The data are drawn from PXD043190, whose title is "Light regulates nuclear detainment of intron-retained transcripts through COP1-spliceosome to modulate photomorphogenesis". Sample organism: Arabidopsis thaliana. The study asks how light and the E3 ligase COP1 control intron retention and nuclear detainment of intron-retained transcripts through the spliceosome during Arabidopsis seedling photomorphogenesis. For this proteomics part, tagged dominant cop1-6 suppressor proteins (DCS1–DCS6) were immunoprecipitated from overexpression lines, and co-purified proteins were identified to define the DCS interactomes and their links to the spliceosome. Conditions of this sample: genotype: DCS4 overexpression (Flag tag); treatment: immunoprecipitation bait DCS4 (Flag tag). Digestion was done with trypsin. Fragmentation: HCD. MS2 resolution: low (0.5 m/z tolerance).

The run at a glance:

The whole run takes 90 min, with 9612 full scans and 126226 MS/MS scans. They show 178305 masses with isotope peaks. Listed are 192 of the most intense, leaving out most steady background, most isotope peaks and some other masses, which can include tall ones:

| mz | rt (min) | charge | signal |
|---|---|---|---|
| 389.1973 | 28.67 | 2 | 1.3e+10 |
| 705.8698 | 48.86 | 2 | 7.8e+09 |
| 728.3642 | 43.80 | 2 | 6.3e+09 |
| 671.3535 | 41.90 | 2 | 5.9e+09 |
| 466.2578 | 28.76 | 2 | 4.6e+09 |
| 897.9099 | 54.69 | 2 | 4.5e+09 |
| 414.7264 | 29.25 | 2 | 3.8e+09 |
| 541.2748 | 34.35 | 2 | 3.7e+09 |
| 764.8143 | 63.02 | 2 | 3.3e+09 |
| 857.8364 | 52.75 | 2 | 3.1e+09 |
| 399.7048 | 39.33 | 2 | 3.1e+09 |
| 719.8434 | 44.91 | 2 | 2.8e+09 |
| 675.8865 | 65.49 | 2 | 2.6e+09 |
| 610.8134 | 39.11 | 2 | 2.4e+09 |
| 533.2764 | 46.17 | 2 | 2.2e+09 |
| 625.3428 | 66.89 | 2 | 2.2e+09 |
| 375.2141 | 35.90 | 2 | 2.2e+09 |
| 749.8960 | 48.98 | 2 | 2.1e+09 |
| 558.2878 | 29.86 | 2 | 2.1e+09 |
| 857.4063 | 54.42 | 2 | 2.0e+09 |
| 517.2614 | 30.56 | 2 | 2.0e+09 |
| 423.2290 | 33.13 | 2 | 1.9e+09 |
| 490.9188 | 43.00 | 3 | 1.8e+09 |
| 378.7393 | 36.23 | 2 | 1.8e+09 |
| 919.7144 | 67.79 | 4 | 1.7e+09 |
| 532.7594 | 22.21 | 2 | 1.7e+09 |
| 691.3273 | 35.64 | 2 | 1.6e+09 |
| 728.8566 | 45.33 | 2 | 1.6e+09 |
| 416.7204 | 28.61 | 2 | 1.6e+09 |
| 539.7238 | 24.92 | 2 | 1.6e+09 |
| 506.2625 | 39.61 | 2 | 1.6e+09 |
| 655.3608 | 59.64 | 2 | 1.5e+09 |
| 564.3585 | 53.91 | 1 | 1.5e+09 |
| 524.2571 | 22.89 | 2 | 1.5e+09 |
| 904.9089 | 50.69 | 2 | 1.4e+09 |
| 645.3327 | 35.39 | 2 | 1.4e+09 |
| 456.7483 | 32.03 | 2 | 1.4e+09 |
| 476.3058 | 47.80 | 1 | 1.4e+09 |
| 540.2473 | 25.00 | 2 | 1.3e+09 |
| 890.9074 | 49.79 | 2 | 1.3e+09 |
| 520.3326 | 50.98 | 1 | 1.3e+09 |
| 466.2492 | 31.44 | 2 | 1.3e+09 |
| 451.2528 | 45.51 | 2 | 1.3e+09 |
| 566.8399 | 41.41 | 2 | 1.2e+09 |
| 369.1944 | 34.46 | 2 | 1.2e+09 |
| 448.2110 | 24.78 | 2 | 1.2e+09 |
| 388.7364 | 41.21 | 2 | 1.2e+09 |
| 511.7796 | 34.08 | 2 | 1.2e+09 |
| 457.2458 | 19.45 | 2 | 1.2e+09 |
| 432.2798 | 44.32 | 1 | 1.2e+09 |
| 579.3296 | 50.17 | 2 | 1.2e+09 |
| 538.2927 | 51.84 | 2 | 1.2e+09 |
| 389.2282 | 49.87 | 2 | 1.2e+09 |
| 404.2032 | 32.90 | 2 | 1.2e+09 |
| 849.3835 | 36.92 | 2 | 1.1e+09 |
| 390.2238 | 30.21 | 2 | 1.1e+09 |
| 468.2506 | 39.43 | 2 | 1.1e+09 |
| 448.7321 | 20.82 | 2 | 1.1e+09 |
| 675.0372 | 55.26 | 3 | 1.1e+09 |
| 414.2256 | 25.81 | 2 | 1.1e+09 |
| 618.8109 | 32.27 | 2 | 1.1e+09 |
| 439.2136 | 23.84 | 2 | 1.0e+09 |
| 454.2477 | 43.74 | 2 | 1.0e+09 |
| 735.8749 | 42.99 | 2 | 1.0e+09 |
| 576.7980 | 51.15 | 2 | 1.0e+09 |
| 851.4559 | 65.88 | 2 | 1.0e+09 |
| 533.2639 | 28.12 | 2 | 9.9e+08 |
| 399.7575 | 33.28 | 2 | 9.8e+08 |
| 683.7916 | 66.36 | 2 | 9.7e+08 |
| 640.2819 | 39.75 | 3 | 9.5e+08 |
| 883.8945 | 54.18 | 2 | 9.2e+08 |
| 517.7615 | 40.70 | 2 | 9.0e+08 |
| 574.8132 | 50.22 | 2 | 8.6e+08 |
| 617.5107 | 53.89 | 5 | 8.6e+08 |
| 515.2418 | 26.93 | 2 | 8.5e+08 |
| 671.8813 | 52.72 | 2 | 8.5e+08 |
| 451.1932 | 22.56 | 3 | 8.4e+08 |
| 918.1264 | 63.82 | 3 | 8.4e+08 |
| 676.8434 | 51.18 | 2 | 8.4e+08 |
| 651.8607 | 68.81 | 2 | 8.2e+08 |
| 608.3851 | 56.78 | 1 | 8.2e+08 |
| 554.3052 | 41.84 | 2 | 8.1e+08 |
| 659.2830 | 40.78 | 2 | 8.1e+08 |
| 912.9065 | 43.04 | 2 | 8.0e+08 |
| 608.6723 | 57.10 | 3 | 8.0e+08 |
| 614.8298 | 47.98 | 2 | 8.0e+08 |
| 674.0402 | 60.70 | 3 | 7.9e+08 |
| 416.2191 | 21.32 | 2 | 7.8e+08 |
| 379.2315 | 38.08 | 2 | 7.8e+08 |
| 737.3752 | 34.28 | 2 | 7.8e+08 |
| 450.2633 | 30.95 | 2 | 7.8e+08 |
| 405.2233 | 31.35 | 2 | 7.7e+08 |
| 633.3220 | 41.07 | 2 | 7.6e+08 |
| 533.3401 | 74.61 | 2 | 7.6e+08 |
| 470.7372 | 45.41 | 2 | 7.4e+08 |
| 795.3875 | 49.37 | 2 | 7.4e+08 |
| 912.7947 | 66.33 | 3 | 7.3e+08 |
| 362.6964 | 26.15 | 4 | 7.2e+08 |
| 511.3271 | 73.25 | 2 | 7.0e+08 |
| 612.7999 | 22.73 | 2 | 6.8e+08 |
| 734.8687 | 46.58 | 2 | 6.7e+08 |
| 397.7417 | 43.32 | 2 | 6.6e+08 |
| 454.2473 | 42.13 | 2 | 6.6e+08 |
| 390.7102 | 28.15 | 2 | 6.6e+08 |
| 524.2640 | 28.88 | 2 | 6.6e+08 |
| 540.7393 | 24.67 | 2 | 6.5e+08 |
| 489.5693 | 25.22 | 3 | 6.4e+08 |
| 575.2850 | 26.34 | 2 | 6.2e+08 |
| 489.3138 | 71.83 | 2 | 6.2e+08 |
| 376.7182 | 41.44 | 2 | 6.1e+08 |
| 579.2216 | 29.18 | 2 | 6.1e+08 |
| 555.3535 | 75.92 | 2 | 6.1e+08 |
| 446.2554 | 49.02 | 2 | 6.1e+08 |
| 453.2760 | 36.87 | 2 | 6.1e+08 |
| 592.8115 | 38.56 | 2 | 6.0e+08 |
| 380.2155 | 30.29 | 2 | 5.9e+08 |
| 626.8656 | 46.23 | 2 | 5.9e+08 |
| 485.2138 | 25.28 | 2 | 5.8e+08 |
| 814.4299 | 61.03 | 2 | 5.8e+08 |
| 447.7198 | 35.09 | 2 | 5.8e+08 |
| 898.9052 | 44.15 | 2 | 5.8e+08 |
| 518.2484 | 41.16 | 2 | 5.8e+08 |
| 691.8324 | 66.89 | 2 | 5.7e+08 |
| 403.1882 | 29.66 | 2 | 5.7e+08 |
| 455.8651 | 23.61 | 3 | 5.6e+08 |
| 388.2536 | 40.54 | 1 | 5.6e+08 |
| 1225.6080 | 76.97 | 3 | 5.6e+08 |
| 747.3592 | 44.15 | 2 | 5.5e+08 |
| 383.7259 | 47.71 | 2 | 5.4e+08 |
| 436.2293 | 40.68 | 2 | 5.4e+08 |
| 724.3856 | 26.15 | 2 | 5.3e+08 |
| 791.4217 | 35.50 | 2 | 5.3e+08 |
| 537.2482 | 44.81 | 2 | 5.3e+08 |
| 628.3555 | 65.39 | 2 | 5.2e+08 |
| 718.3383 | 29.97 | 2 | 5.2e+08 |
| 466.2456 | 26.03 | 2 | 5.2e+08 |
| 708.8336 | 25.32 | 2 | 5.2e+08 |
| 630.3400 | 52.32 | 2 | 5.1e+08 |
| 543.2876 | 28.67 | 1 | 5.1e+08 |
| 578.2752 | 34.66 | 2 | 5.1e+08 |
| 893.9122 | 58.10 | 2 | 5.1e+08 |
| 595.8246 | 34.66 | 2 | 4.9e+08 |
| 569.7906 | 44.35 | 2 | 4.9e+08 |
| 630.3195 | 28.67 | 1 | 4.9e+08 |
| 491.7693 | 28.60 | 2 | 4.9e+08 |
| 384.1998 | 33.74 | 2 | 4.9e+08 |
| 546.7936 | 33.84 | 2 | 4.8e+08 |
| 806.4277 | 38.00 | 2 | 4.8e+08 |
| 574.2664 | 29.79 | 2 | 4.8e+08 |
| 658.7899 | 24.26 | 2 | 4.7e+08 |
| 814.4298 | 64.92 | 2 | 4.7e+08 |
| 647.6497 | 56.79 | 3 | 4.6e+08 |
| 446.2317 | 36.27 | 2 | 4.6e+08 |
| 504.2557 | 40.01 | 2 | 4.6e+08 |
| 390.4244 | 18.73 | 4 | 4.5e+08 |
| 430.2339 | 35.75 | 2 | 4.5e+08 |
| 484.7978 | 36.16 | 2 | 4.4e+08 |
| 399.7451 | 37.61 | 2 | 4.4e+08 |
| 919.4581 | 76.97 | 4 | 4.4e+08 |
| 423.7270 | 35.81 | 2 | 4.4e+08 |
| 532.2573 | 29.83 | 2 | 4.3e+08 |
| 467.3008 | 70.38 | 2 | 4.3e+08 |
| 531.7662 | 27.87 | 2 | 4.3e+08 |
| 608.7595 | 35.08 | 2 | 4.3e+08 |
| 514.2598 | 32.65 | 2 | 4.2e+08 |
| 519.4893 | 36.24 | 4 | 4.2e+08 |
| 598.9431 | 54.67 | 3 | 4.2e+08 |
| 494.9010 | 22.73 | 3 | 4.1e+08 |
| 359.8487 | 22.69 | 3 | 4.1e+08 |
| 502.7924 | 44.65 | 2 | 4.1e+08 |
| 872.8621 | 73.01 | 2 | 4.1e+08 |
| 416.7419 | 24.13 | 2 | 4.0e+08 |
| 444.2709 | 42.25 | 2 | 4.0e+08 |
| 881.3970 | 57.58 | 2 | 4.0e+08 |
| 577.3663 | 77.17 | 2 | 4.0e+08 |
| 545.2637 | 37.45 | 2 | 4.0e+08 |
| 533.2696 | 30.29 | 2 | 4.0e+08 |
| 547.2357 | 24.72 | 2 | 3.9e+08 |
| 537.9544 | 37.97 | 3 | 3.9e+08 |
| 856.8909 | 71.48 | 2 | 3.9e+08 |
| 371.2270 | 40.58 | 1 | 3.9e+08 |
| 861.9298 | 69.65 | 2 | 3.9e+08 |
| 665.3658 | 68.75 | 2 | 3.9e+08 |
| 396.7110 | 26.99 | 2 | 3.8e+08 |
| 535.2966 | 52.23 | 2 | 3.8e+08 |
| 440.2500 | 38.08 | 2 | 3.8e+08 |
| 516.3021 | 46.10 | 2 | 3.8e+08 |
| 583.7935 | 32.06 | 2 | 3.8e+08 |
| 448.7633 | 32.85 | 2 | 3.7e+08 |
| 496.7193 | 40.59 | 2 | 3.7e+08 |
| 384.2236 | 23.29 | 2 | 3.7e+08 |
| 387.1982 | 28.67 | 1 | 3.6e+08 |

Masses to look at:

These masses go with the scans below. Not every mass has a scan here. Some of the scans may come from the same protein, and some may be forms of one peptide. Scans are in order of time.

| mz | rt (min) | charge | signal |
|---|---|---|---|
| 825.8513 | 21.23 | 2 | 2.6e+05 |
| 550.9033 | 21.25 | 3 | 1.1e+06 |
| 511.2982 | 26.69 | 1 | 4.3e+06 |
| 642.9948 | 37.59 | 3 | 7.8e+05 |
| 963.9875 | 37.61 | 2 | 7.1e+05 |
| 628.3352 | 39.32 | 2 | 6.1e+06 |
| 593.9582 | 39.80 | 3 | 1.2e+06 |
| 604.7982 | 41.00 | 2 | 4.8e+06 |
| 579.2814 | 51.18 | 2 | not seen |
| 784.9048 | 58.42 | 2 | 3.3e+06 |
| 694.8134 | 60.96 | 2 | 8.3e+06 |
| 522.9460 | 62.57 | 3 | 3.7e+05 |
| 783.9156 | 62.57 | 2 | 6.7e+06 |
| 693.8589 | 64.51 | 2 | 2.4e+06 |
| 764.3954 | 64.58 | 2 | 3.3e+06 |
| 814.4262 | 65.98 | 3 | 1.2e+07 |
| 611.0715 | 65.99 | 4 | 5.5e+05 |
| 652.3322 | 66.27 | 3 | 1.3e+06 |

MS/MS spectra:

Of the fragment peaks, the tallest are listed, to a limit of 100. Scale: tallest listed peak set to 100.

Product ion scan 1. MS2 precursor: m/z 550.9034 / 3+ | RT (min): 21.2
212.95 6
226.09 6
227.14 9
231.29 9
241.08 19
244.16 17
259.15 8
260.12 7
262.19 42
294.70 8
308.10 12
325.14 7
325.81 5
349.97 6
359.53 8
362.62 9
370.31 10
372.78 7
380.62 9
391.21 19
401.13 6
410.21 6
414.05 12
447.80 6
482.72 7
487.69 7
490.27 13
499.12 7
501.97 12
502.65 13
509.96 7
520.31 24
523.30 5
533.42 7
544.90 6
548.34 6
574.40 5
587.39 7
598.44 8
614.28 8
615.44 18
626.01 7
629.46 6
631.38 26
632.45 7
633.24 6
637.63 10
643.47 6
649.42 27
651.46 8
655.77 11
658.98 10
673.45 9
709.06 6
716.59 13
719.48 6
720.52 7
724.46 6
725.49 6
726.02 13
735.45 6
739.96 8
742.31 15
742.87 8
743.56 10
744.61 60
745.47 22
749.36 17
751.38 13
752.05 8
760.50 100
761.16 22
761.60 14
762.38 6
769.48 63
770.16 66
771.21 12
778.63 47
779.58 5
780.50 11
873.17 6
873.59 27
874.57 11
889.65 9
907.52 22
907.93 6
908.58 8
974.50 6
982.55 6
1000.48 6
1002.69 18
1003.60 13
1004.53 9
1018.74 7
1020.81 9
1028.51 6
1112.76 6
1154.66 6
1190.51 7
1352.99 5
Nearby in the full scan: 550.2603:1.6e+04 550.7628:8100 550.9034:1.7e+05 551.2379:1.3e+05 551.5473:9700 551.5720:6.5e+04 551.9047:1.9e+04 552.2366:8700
Peak identities: {"262.19": "y2", "372.78": "b6 2+", "391.21": "y3", "501.97": "b8 2+", "520.31": "y4", "598.44": "b5-NH3", "615.44": "b5", "649.42": "y5", "726.02": "y11 2+", "744.61": "b6", "745.47": "b6 M+1", "769.48": "y12 2+", "778.63": "y6", "779.58": "y6 M+1", "873.59": "b7", "874.57": "b7 M+1", "907.52": "y7", "1002.69": "b8", "1003.60": "b8 M+1"}
First choice: ISREEEEEEEEDK (99%)

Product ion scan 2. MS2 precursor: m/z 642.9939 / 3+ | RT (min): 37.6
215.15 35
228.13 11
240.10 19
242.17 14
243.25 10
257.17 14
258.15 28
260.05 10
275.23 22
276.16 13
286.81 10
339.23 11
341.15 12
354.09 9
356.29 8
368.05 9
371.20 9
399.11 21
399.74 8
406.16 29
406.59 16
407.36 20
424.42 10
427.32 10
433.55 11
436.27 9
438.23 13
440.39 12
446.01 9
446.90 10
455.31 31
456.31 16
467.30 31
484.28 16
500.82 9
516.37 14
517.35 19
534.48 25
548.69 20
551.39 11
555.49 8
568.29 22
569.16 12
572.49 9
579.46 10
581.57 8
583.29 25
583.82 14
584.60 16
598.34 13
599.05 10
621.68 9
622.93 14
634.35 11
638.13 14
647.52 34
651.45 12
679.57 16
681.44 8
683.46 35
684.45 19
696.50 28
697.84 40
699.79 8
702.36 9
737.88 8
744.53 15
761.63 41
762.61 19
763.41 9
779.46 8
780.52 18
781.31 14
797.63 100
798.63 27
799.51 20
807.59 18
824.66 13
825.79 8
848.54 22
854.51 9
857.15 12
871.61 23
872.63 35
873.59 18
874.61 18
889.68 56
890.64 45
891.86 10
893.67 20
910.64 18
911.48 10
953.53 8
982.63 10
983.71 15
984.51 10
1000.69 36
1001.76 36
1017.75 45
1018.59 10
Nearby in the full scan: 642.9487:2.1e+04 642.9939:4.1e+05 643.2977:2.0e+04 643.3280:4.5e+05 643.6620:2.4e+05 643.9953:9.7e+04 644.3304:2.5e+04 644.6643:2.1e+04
Peak identities: {"215.15": "b2", "275.23": "y2", "440.39": "b4", "534.48": "y4", "555.49": "b5", "647.52": "y5", "683.46": "b6", "684.45": "b6 M+1", "697.84": "b12 2+", "744.53": "y12 2+ or y6-NH3", "761.63": "y6 or b13 2+", "797.63": "b7", "798.63": "b7 M+1", "857.15": "y14 2+", "889.68": "y7", "910.64": "b8", "911.48": "b8 M+1", "1017.75": "y8", "1018.59": "y8 M+1"}
First choice: DVKPDQNLQQNLQMQK (99%)

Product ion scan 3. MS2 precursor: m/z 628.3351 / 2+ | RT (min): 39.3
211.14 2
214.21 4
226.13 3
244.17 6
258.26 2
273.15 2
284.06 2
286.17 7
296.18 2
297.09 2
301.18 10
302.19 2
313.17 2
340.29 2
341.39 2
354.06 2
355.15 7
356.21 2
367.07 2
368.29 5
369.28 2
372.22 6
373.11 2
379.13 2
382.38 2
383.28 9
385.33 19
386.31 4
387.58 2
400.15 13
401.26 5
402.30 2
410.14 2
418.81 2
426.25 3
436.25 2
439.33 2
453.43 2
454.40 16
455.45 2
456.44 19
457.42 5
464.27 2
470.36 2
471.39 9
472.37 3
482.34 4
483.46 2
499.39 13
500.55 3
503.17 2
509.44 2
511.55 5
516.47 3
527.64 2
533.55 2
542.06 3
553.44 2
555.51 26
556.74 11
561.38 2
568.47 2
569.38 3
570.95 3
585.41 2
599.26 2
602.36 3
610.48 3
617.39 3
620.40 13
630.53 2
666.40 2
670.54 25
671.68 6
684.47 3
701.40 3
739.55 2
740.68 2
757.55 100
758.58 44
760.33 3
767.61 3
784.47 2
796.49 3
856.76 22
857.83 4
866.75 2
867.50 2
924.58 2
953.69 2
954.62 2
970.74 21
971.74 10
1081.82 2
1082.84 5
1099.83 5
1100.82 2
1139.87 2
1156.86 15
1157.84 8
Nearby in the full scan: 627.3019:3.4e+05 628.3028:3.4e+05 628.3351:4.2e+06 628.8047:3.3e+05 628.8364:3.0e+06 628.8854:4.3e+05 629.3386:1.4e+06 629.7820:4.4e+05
Peak identities: none made
First choice: unknown

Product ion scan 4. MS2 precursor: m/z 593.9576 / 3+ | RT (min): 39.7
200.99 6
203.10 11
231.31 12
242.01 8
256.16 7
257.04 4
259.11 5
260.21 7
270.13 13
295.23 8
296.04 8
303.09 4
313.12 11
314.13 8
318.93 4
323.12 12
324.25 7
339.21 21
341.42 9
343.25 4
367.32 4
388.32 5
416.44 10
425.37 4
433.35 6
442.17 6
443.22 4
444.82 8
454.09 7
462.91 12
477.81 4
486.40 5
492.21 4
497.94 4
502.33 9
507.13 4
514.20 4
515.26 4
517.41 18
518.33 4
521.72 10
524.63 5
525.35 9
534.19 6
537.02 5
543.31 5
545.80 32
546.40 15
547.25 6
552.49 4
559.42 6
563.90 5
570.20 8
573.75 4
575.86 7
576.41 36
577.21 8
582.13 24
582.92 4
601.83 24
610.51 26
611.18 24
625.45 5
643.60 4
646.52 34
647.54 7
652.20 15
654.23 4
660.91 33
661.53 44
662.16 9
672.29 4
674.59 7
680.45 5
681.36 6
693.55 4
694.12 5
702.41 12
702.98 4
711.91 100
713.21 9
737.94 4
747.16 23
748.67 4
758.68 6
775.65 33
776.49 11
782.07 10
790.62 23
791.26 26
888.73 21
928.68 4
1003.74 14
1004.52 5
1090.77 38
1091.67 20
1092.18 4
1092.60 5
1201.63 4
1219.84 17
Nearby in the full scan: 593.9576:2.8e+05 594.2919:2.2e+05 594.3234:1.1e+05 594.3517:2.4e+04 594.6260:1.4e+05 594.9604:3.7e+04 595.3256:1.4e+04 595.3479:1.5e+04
Peak identities: {"416.44": "y3", "502.33": "y8 2+", "517.41": "y4", "518.33": "y4 M+1", "545.80": "y9 2+", "610.51": "y10 2+", "646.52": "y5", "647.54": "y5 M+1", "652.20": "y11-H2O 2+", "660.91": "y11 2+", "747.16": "y13 2+", "775.65": "y6", "776.49": "y6 M+1", "790.62": "y14 2+", "888.73": "y7", "1003.74": "y8", "1090.77": "y9", "1091.67": "y9 M+1", "1219.84": "y10"}
First choice: EASATTESDIEETLKR (99%)

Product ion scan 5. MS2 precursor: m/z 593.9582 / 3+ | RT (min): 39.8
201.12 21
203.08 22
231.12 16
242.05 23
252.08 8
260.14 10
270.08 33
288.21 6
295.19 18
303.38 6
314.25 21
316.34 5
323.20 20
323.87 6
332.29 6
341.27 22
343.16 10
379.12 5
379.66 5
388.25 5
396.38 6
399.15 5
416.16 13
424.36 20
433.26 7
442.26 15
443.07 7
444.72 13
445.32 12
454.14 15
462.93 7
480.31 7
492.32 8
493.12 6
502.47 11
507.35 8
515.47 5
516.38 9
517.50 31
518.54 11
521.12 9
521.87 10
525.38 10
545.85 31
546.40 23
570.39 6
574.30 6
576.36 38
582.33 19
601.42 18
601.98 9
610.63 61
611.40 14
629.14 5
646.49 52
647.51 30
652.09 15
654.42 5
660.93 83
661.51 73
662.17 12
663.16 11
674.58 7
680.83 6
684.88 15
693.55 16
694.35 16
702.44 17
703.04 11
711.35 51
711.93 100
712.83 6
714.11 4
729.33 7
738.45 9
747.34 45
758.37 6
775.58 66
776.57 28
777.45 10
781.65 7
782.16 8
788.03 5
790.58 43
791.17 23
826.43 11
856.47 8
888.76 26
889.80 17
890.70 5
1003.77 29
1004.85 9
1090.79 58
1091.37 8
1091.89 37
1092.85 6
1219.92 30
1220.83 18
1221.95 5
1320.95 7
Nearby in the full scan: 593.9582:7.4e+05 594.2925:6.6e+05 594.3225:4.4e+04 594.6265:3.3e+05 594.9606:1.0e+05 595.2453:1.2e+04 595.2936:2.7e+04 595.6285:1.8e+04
Same precursor as scan 4 and at about the same time. Recurring here: that scan's y8 2+, y9, y9 2+, y10, y10 2+, y11 2+, y13 2+ and y14 2+.
Peak identities: {"288.21": "b3", "303.38": "y2", "323.87": "y5 2+", "341.27": "b4-H2O", "502.47": "y8 2+", "517.50": "y4", "518.54": "y4 M+1", "545.85": "y9 2+", "610.63": "y10 2+", "646.49": "y5", "652.09": "y11-H2O 2+", "660.93": "y11 2+", "711.35": "y12 2+", "747.34": "y13 2+", "775.58": "y6", "776.57": "y6 M+1", "781.65": "y14-H2O 2+", "790.58": "y14 2+", "888.76": "y7", "889.80": "y7 M+1", "1003.77": "y8", "1004.85": "y8 M+1", "1090.79": "y9", "1219.92": "y10", "1220.83": "y10 M+1", "1320.95": "y11"}
First choice: EASATTESDIEETLKR (99%)

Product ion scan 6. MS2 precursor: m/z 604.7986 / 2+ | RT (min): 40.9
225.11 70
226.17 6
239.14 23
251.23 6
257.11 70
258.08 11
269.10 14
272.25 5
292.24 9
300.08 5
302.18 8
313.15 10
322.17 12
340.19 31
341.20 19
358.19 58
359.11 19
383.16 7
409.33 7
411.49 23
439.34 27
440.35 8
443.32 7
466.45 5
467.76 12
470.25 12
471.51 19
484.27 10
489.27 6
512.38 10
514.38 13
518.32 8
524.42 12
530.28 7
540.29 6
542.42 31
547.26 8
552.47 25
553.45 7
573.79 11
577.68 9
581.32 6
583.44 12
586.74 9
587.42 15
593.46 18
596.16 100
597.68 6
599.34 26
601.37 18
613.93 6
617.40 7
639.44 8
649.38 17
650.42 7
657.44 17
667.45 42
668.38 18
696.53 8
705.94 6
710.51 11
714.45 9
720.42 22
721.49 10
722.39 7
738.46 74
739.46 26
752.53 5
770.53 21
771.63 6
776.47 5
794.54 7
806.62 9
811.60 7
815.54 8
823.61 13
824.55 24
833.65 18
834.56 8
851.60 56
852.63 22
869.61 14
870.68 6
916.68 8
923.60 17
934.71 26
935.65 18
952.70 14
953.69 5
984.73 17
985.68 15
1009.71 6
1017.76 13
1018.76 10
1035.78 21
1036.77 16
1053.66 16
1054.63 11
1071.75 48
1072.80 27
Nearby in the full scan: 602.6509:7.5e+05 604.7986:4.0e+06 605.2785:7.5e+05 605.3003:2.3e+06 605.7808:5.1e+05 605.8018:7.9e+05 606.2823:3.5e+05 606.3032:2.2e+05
Peak identities: {"225.11": "b2", "257.11": "y2", "322.17": "b3-H2O", "340.19": "b3", "358.19": "y3", "359.11": "y3 M+1", "439.34": "b4", "440.35": "b4 M+1", "471.51": "y4", "524.42": "y5-H2O or a5", "542.42": "y5", "552.47": "b5", "553.45": "b5 M+1", "596.16": "p-H2O 2+", "649.38": "b6-H2O", "650.42": "b6-H2O M+1", "657.44": "y6", "667.45": "b6", "668.38": "b6 M+1", "720.42": "b7-H2O", "721.49": "b7-H2O M+1", "738.46": "b7", "739.46": "b7 M+1", "752.53": "y7-H2O", "770.53": "y7", "771.63": "y7 M+1", "851.60": "b8", "852.63": "b8 M+1", "869.61": "y8", "870.68": "y8 M+1", "952.70": "b9", "953.69": "b9 M+1", "984.73": "y9", "1053.66": "b10", "1054.63": "b10 M+1", "1071.75": "y10", "1072.80": "y10 M+1"}
First choice: HSDVLDAITTH (99%)

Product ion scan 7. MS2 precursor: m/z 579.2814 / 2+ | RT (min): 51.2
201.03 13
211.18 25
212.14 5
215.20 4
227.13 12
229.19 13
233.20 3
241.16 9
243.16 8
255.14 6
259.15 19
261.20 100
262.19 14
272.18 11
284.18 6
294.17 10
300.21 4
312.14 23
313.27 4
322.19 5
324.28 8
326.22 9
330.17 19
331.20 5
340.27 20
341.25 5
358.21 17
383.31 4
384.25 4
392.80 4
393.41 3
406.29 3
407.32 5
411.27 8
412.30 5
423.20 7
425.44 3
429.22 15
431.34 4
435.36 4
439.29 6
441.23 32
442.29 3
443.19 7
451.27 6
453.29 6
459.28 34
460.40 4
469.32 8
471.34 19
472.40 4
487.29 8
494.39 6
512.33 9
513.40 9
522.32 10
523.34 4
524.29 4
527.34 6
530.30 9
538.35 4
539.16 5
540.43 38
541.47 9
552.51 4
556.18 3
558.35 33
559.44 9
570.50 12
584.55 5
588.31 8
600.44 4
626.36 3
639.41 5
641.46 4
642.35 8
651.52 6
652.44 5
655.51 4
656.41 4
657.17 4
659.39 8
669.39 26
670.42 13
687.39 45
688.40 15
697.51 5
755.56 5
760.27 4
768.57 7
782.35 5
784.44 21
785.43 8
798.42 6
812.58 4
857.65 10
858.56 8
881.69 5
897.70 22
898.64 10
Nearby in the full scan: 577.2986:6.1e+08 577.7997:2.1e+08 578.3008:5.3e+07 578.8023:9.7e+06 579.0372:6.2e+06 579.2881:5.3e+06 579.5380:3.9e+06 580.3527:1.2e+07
Peak identities: {"201.03": "b2", "261.20": "y2", "312.14": "b3-H2O", "330.17": "b3", "431.34": "a4", "441.23": "b4-H2O", "442.29": "b4-H2O M+1", "459.28": "b4", "460.40": "b4 M+1", "471.34": "y4", "472.40": "y4 M+1", "530.30": "a5", "558.35": "b5", "559.44": "b5 M+1", "570.50": "p-H2O 2+", "600.44": "y5", "669.39": "b6-H2O", "670.42": "b6-H2O M+1", "687.39": "b6", "688.40": "b6 M+1", "784.44": "b7", "785.43": "b7 M+1"}
First choice: EAEEVEPILE (99%)

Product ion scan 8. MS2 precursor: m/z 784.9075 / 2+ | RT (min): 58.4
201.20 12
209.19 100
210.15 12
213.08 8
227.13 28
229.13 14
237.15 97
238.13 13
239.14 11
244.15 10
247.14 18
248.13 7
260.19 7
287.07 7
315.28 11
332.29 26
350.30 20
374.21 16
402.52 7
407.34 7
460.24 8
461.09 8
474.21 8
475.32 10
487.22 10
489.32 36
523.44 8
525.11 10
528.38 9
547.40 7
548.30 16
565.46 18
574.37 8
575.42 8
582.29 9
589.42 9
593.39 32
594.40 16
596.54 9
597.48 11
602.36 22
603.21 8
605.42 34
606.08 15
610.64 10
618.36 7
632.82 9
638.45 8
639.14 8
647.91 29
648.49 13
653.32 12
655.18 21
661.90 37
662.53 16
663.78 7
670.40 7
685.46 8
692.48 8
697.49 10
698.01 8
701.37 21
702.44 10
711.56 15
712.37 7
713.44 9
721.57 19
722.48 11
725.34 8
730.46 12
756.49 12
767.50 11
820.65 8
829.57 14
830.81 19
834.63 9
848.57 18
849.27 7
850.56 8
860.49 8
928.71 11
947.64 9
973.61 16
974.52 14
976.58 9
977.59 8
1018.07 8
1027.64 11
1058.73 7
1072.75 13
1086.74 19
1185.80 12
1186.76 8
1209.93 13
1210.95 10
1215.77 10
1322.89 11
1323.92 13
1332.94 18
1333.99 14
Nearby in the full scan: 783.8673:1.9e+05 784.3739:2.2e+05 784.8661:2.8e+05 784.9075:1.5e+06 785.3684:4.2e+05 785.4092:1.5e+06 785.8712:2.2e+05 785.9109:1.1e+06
Peak identities: {"209.19": "a2", "237.15": "b2", "247.14": "y2", "332.29": "b3-H2O", "350.30": "b3", "407.34": "b4", "475.32": "y4", "565.46": "a5", "593.39": "b5", "594.40": "b5 M+1", "605.42": "b10 2+", "610.64": "y10 2+", "661.90": "b11 2+", "721.57": "b6", "722.48": "b6 M+1", "848.57": "y7", "947.64": "b8", "976.58": "y8", "1322.89": "b11", "1332.94": "y11", "1333.99": "y11 M+1"}
First choice: HVLGWKPEFDLVE (99%)

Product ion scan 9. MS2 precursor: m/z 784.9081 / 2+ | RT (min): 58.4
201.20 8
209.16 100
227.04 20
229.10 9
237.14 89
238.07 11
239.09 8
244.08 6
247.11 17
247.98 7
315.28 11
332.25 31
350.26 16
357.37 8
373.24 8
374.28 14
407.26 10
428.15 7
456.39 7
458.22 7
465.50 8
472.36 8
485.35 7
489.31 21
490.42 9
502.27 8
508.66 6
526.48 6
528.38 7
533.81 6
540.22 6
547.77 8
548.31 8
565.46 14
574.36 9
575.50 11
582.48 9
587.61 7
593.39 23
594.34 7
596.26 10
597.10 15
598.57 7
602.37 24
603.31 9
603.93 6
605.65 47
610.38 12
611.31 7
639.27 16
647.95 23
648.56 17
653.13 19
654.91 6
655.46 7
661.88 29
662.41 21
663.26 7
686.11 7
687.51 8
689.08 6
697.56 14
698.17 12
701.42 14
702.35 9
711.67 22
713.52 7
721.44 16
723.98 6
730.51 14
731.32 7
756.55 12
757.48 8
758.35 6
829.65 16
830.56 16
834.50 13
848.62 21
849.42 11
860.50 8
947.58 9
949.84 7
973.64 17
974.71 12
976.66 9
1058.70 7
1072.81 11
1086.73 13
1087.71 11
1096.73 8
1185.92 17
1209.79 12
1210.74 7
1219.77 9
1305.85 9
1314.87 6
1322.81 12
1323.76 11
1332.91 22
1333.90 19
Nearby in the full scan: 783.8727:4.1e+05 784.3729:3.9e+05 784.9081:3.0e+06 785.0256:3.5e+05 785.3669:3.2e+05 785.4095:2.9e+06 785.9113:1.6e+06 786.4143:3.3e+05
Same precursor as scan 8 and at about the same time. Recurring here: scan 8's b5, b6, b8, b10 2+, b11, y2, y8 and y10 2+.
Peak identities: {"209.16": "a2", "229.10": "y2-H2O", "237.14": "b2", "247.11": "y2", "332.25": "b3-H2O", "350.26": "b3", "407.26": "b4", "458.22": "y4-NH3", "593.39": "b5", "594.34": "b5 M+1", "605.65": "b10 2+", "610.38": "y10 2+", "721.44": "b6", "947.58": "b8", "976.66": "y8", "1219.77": "y10", "1322.81": "b11", "1323.76": "b11 M+1"}
First choice: HVLGWKPEFDLVE (99%)

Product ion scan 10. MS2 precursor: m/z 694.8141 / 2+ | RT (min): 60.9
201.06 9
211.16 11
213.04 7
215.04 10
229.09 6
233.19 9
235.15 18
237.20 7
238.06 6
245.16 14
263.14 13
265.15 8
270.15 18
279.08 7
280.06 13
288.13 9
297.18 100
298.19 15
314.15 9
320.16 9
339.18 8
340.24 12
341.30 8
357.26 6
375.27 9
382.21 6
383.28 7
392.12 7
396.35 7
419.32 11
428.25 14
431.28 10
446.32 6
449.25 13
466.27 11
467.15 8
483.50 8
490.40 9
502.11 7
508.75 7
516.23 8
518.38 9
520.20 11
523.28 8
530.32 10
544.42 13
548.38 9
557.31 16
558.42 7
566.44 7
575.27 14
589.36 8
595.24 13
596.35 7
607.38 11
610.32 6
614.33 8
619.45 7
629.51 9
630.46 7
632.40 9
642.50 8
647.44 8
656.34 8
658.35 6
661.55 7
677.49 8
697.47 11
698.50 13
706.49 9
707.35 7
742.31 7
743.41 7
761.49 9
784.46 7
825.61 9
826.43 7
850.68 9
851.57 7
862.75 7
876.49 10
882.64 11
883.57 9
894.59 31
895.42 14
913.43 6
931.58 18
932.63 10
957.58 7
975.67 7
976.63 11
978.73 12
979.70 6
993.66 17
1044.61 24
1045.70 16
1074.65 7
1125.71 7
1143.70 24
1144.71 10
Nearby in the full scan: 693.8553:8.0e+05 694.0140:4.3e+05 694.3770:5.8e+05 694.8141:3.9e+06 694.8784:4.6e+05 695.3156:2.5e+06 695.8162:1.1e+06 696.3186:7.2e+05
Peak identities: {"270.15": "b3-H2O", "288.13": "b3", "297.18": "y2", "357.26": "b4-H2O", "375.27": "b4", "396.35": "y3", "428.25": "b5-H2O", "446.32": "b5", "557.31": "b6-H2O", "558.42": "b6-H2O M+1", "575.27": "b6", "610.32": "y5", "614.33": "b7-H2O", "632.40": "b7", "761.49": "b8-H2O", "876.49": "b9-H2O", "894.59": "b9", "895.42": "b9 M+1", "975.67": "b10-H2O", "993.66": "b10", "1074.65": "b11-H2O"}
First choice: SSLSAEGFDVVYD (99%)

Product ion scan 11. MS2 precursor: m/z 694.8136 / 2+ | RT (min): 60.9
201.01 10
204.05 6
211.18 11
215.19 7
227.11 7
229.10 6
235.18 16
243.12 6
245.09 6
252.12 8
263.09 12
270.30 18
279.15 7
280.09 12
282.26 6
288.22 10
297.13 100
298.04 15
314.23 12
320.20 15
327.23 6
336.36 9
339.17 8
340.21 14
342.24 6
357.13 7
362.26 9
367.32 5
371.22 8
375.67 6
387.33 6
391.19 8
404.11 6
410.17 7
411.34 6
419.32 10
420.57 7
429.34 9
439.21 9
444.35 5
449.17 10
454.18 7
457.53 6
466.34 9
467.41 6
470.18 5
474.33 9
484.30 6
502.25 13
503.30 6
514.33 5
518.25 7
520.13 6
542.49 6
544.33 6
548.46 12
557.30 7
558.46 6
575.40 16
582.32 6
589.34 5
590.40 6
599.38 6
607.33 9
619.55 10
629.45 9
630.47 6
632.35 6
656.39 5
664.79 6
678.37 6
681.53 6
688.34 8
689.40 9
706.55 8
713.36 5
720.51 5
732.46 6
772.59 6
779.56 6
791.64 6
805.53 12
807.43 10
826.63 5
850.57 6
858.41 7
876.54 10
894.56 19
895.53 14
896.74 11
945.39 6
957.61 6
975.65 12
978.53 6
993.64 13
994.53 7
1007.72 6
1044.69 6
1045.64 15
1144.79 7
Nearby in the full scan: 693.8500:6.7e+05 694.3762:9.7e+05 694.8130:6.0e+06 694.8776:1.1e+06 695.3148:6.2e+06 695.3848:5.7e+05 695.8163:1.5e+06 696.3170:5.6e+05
The same precursor as scan 10 and at about the same time. Shared peaks include scan 10's b3, b6, b7, b9, b10 and y2.
Peak identities: {"270.30": "b3-H2O", "288.22": "b3", "297.13": "y2", "557.30": "b6-H2O", "575.40": "b6", "632.35": "b7", "779.56": "b8", "876.54": "b9-H2O", "894.56": "b9", "895.53": "b9 M+1", "975.65": "b10-H2O", "993.64": "b10", "994.53": "b10 M+1"}
First choice: SSLSAEGFDVVYD (99%)

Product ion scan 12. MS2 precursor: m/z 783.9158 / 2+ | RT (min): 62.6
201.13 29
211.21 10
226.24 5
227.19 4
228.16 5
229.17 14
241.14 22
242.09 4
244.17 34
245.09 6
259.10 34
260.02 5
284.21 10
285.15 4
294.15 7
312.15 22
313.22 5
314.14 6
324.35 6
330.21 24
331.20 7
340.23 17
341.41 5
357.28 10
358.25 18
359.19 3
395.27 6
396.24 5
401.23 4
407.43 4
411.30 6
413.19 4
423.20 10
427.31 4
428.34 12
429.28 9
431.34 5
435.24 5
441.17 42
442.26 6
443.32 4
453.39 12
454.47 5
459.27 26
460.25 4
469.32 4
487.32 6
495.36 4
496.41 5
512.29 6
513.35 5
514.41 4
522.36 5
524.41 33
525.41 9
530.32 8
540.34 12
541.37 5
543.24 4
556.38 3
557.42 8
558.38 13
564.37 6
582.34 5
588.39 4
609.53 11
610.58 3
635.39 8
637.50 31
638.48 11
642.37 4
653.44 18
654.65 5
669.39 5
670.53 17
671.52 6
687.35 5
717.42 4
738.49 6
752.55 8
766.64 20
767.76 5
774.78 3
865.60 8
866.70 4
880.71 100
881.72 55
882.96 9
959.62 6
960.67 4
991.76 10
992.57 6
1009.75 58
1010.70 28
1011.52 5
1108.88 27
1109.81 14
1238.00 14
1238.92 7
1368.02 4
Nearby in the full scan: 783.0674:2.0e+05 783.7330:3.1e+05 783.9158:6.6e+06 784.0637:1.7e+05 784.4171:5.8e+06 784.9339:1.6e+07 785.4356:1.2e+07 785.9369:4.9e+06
Relative to scan 7, the neutral mass is about 409.27 Da heavier. Shared peaks include scan 7's b2, b3, b4, b5 and b6. Moved by the same mass: scan 7's y2 to 670.53 (y6 here), y4 to 880.71 (y8 here), y5 to 1009.75 (y9 here).
Peak identities: {"201.13": "b2", "226.24": "y2-H2O", "244.17": "y2", "312.15": "b3-H2O", "330.21": "b3", "357.28": "y3", "411.30": "y4-NH3", "428.34": "y4", "431.34": "a4", "441.17": "y8 2+", "459.27": "b4", "460.25": "b4 M+1", "530.32": "a5", "540.34": "b5-H2O", "557.42": "y5", "558.38": "b5", "653.44": "y6-NH3", "669.39": "b6-H2O", "670.53": "y6", "671.52": "y6 M+1", "687.35": "b6", "766.64": "y7-NH3", "767.76": "y7-NH3 M+1", "880.71": "y8", "881.72": "y8 M+1", "991.76": "y9-H2O", "1009.75": "y9", "1108.88": "y10", "1109.81": "y10 M+1", "1238.00": "y11", "1238.92": "y11 M+1"}
First choice: EAEEVEPILEALPK (99%)

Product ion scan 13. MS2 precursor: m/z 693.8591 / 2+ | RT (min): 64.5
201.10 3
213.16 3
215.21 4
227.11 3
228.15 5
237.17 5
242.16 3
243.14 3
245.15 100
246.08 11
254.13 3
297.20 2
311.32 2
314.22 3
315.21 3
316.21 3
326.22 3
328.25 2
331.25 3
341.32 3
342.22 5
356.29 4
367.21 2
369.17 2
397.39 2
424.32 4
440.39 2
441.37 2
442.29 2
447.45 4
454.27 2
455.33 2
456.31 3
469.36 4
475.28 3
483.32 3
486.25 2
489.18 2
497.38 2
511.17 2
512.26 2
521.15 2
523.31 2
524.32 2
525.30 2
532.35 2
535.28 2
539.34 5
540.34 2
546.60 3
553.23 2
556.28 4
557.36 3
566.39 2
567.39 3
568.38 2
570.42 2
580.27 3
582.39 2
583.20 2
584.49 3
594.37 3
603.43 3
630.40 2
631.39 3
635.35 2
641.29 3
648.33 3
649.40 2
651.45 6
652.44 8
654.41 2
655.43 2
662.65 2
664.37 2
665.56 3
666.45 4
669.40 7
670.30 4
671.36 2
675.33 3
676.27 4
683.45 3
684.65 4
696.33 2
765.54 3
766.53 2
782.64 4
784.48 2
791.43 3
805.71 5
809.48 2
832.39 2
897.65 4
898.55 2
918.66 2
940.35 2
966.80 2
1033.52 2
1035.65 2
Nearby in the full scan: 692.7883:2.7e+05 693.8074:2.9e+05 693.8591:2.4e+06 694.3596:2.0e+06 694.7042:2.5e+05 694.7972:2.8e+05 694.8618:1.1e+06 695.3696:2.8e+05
Peak identities: {"215.21": "b2", "245.15": "y2", "314.22": "b3", "316.21": "y3", "424.32": "b4-H2O", "442.29": "b4", "539.34": "b5-NH3", "540.34": "b5-NH3 M+1", "556.28": "b5", "651.45": "b6-H2O", "652.44": "b6-NH3", "669.40": "b6", "765.54": "b7-NH3", "766.53": "b7-NH3 M+1", "782.64": "b7", "897.65": "b8", "898.55": "b8 M+1"}
First choice: TLVQNLLDSSAPE (99%)

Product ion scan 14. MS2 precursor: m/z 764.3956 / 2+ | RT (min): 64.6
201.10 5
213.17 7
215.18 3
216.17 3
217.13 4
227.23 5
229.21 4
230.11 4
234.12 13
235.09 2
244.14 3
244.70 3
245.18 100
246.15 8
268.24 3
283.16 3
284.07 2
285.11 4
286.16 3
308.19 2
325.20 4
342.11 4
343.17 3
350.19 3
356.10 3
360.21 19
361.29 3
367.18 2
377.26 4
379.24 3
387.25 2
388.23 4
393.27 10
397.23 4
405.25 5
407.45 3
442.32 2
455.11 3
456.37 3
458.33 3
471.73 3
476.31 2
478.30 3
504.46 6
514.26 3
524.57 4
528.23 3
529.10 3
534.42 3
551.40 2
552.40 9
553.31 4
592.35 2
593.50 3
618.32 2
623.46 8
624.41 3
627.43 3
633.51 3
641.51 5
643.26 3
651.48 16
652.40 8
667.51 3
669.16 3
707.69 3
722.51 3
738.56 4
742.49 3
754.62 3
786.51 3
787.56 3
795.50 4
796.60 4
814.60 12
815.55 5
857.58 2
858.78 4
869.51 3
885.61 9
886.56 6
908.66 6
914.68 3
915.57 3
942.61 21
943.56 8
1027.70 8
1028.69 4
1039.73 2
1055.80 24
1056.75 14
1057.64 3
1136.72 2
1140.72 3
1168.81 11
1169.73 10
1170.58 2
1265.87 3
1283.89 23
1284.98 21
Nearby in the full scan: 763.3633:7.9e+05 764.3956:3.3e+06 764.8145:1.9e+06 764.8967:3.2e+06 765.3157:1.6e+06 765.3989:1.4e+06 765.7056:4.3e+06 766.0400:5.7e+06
Peak identities: {"245.18": "y2 or b2", "360.21": "y3", "361.29": "y3 M+1", "534.42": "b5-H2O", "552.40": "b5", "553.31": "b5 M+1", "623.46": "a6", "651.48": "b6", "652.40": "b6 M+1", "796.60": "b7-H2O", "814.60": "b7", "815.55": "b7 M+1", "885.61": "b8", "886.56": "b8 M+1", "942.61": "b9", "943.56": "b9 M+1", "1055.80": "b10", "1056.75": "b10 M+1", "1168.81": "b11", "1169.73": "b11 M+1", "1283.89": "b12 or y12"}
First choice: FPGLHVYAGIIDPE (99%)

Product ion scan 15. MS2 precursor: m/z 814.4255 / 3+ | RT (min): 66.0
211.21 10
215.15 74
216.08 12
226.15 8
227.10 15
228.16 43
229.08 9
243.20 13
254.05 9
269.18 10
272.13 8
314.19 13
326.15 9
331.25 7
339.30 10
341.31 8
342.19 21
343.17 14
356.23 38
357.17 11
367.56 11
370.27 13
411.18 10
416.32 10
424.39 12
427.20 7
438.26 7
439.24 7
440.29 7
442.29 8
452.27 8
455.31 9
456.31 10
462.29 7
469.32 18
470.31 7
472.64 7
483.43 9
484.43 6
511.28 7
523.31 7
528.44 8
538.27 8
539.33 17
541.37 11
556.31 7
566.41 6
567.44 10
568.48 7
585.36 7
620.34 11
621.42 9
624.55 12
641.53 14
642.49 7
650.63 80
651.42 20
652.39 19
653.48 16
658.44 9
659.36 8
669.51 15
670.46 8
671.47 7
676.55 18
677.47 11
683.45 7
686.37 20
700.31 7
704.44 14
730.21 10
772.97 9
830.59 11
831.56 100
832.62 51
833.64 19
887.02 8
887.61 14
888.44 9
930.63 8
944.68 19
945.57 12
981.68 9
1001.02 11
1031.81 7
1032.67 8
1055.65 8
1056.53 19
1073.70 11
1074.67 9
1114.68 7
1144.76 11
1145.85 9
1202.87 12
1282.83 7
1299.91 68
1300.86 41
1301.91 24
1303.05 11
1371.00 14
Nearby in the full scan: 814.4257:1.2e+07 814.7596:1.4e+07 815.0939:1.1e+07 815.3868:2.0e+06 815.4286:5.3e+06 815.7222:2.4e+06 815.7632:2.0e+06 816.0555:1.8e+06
Against scan 13, the neutral mass is about 1054.55 Da heavier. Recurring here: scan 13's b2, b3, b4, b5 and b6. Shifted by that mass: that scan's y2 to 1299.91 (y11 here), y3 to 1371.00 (y12 here).
Peak identities: {"215.15": "b2", "269.18": "y2", "314.19": "b3", "370.27": "y3", "424.39": "b4-H2O", "442.29": "b4", "483.43": "y4", "539.33": "b5-NH3", "556.31": "b5", "620.34": "y5 or b12 2+", "641.53": "a6 or y11-H2O 2+", "650.63": "y11 2+", "669.51": "b6", "670.46": "b6 M+1", "772.97": "y14 2+", "830.59": "y15 2+", "831.56": "y7", "832.62": "y7 M+1", "887.02": "y16 2+", "944.68": "y8", "945.57": "y8 M+1", "1055.65": "y9-H2O or y19-H2O 2+", "1073.70": "y9", "1074.67": "y9 M+1", "1202.87": "y10", "1282.83": "y11-NH3", "1299.91": "y11", "1300.86": "y11 M+1", "1371.00": "y12"}
First choice: TLVQNLLDSSAPEELPNHLTLH (99%)

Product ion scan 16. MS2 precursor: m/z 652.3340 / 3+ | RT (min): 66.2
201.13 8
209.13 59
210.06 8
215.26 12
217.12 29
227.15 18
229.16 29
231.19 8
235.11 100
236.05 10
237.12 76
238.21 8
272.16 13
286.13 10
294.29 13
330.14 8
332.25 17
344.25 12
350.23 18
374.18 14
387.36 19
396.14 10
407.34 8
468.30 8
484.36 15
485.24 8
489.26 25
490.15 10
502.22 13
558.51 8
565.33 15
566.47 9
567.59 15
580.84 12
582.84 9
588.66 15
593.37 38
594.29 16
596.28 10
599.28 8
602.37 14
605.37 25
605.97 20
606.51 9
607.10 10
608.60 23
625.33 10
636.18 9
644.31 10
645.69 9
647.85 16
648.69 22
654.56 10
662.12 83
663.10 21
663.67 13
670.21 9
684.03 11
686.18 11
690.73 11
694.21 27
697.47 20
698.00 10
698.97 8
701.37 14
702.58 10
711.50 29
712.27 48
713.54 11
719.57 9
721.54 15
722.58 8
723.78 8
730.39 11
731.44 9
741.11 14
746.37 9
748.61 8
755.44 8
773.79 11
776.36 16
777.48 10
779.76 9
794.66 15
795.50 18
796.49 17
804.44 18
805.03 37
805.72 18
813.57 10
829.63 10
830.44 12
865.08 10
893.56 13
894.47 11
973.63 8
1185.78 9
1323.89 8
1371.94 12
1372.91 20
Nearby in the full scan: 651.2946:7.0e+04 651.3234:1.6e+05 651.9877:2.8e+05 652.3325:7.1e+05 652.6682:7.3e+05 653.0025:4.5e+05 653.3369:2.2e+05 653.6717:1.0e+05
Relative to scan 9, the neutral mass is about 386.18 Da heavier. The peaks in common include that scan's b2, b3, b4, b5, b6 and b10 2+.
Peak identities: {"209.13": "a2", "217.12": "y2-H2O", "235.11": "y2", "237.12": "b2", "330.14": "y3-H2O", "332.25": "b3-H2O", "350.23": "b3", "407.34": "b4", "593.37": "b5", "594.29": "b5 M+1", "605.37": "b10 2+", "662.12": "b11 2+", "711.50": "b12 2+", "721.54": "b6", "722.58": "b6 M+1", "746.37": "y7", "804.44": "b14 2+"}
First choice: HVLGWKPEFDLVEGLTD (99%)

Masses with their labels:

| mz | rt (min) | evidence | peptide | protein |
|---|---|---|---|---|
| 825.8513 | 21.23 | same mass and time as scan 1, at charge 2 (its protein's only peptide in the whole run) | ISREEEEEEEEDK | sphingolipid 8-(E/Z)-desaturase (A0A7G2EHC9) (rests on one peptide) |
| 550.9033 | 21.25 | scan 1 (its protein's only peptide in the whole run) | ISREEEEEEEEDK | sphingolipid 8-(E/Z)-desaturase (A0A7G2EHC9) (rests on one peptide) |
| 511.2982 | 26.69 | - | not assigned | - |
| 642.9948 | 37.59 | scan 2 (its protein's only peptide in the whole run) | DVKPDQNLQQNLQMQK | Succinate dehydrogenase assembly factor 4, mitochondrial (Q9FJX4) (rests on one peptide) |
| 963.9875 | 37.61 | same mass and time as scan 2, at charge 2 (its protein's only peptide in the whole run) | DVKPDQNLQQNLQMQK | Succinate dehydrogenase assembly factor 4, mitochondrial (Q9FJX4) (rests on one peptide) |
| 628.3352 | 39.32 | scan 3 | not assigned | - |
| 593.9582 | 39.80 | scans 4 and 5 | EASATTESDIEETLKR | PPC2 |
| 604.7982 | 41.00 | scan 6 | HSDVLDAITTH | PPC2 |
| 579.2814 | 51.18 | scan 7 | EAEEVEPILE | CSP41B |
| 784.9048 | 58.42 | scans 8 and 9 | HVLGWKPEFDLVE | CSP41B |
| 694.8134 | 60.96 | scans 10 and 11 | SSLSAEGFDVVYD | CSP41B |
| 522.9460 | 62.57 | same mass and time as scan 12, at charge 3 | EAEEVEPILEALPK | CSP41B |
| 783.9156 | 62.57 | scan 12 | EAEEVEPILEALPK | CSP41B |
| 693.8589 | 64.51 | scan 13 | TLVQNLLDSSAPE | rps4 |
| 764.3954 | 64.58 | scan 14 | FPGLHVYAGIIDPE | UPP |
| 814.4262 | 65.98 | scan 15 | TLVQNLLDSSAPEELPNHLTLH | rps4 |
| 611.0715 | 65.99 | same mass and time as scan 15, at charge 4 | TLVQNLLDSSAPEELPNHLTLH | rps4 |
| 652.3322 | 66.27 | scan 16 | HVLGWKPEFDLVEGLTD | CSP41B |

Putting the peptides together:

- Scans 4, 5 and 6: 2 peptides of Phosphoenolpyruvate carboxylase 2 (PPC2, Q5GM68). These scans cover residues 130-145 and 455-465 of its 963 residues.
- Scans 7, 8, 9, 10, 11, 12 and 16: 5 peptides of Chloroplast stem-loop binding protein of 41 kDa b, chloroplastic (CSP41B, Q9SA52). These scans cover residues 124-136, 141-154 and 331-347 of its 378 residues.
- Scans 13 and 15: 2 peptides of Small ribosomal subunit protein uS4c (rps4, P56799). These scans cover residues 146-167 of its 201 residues.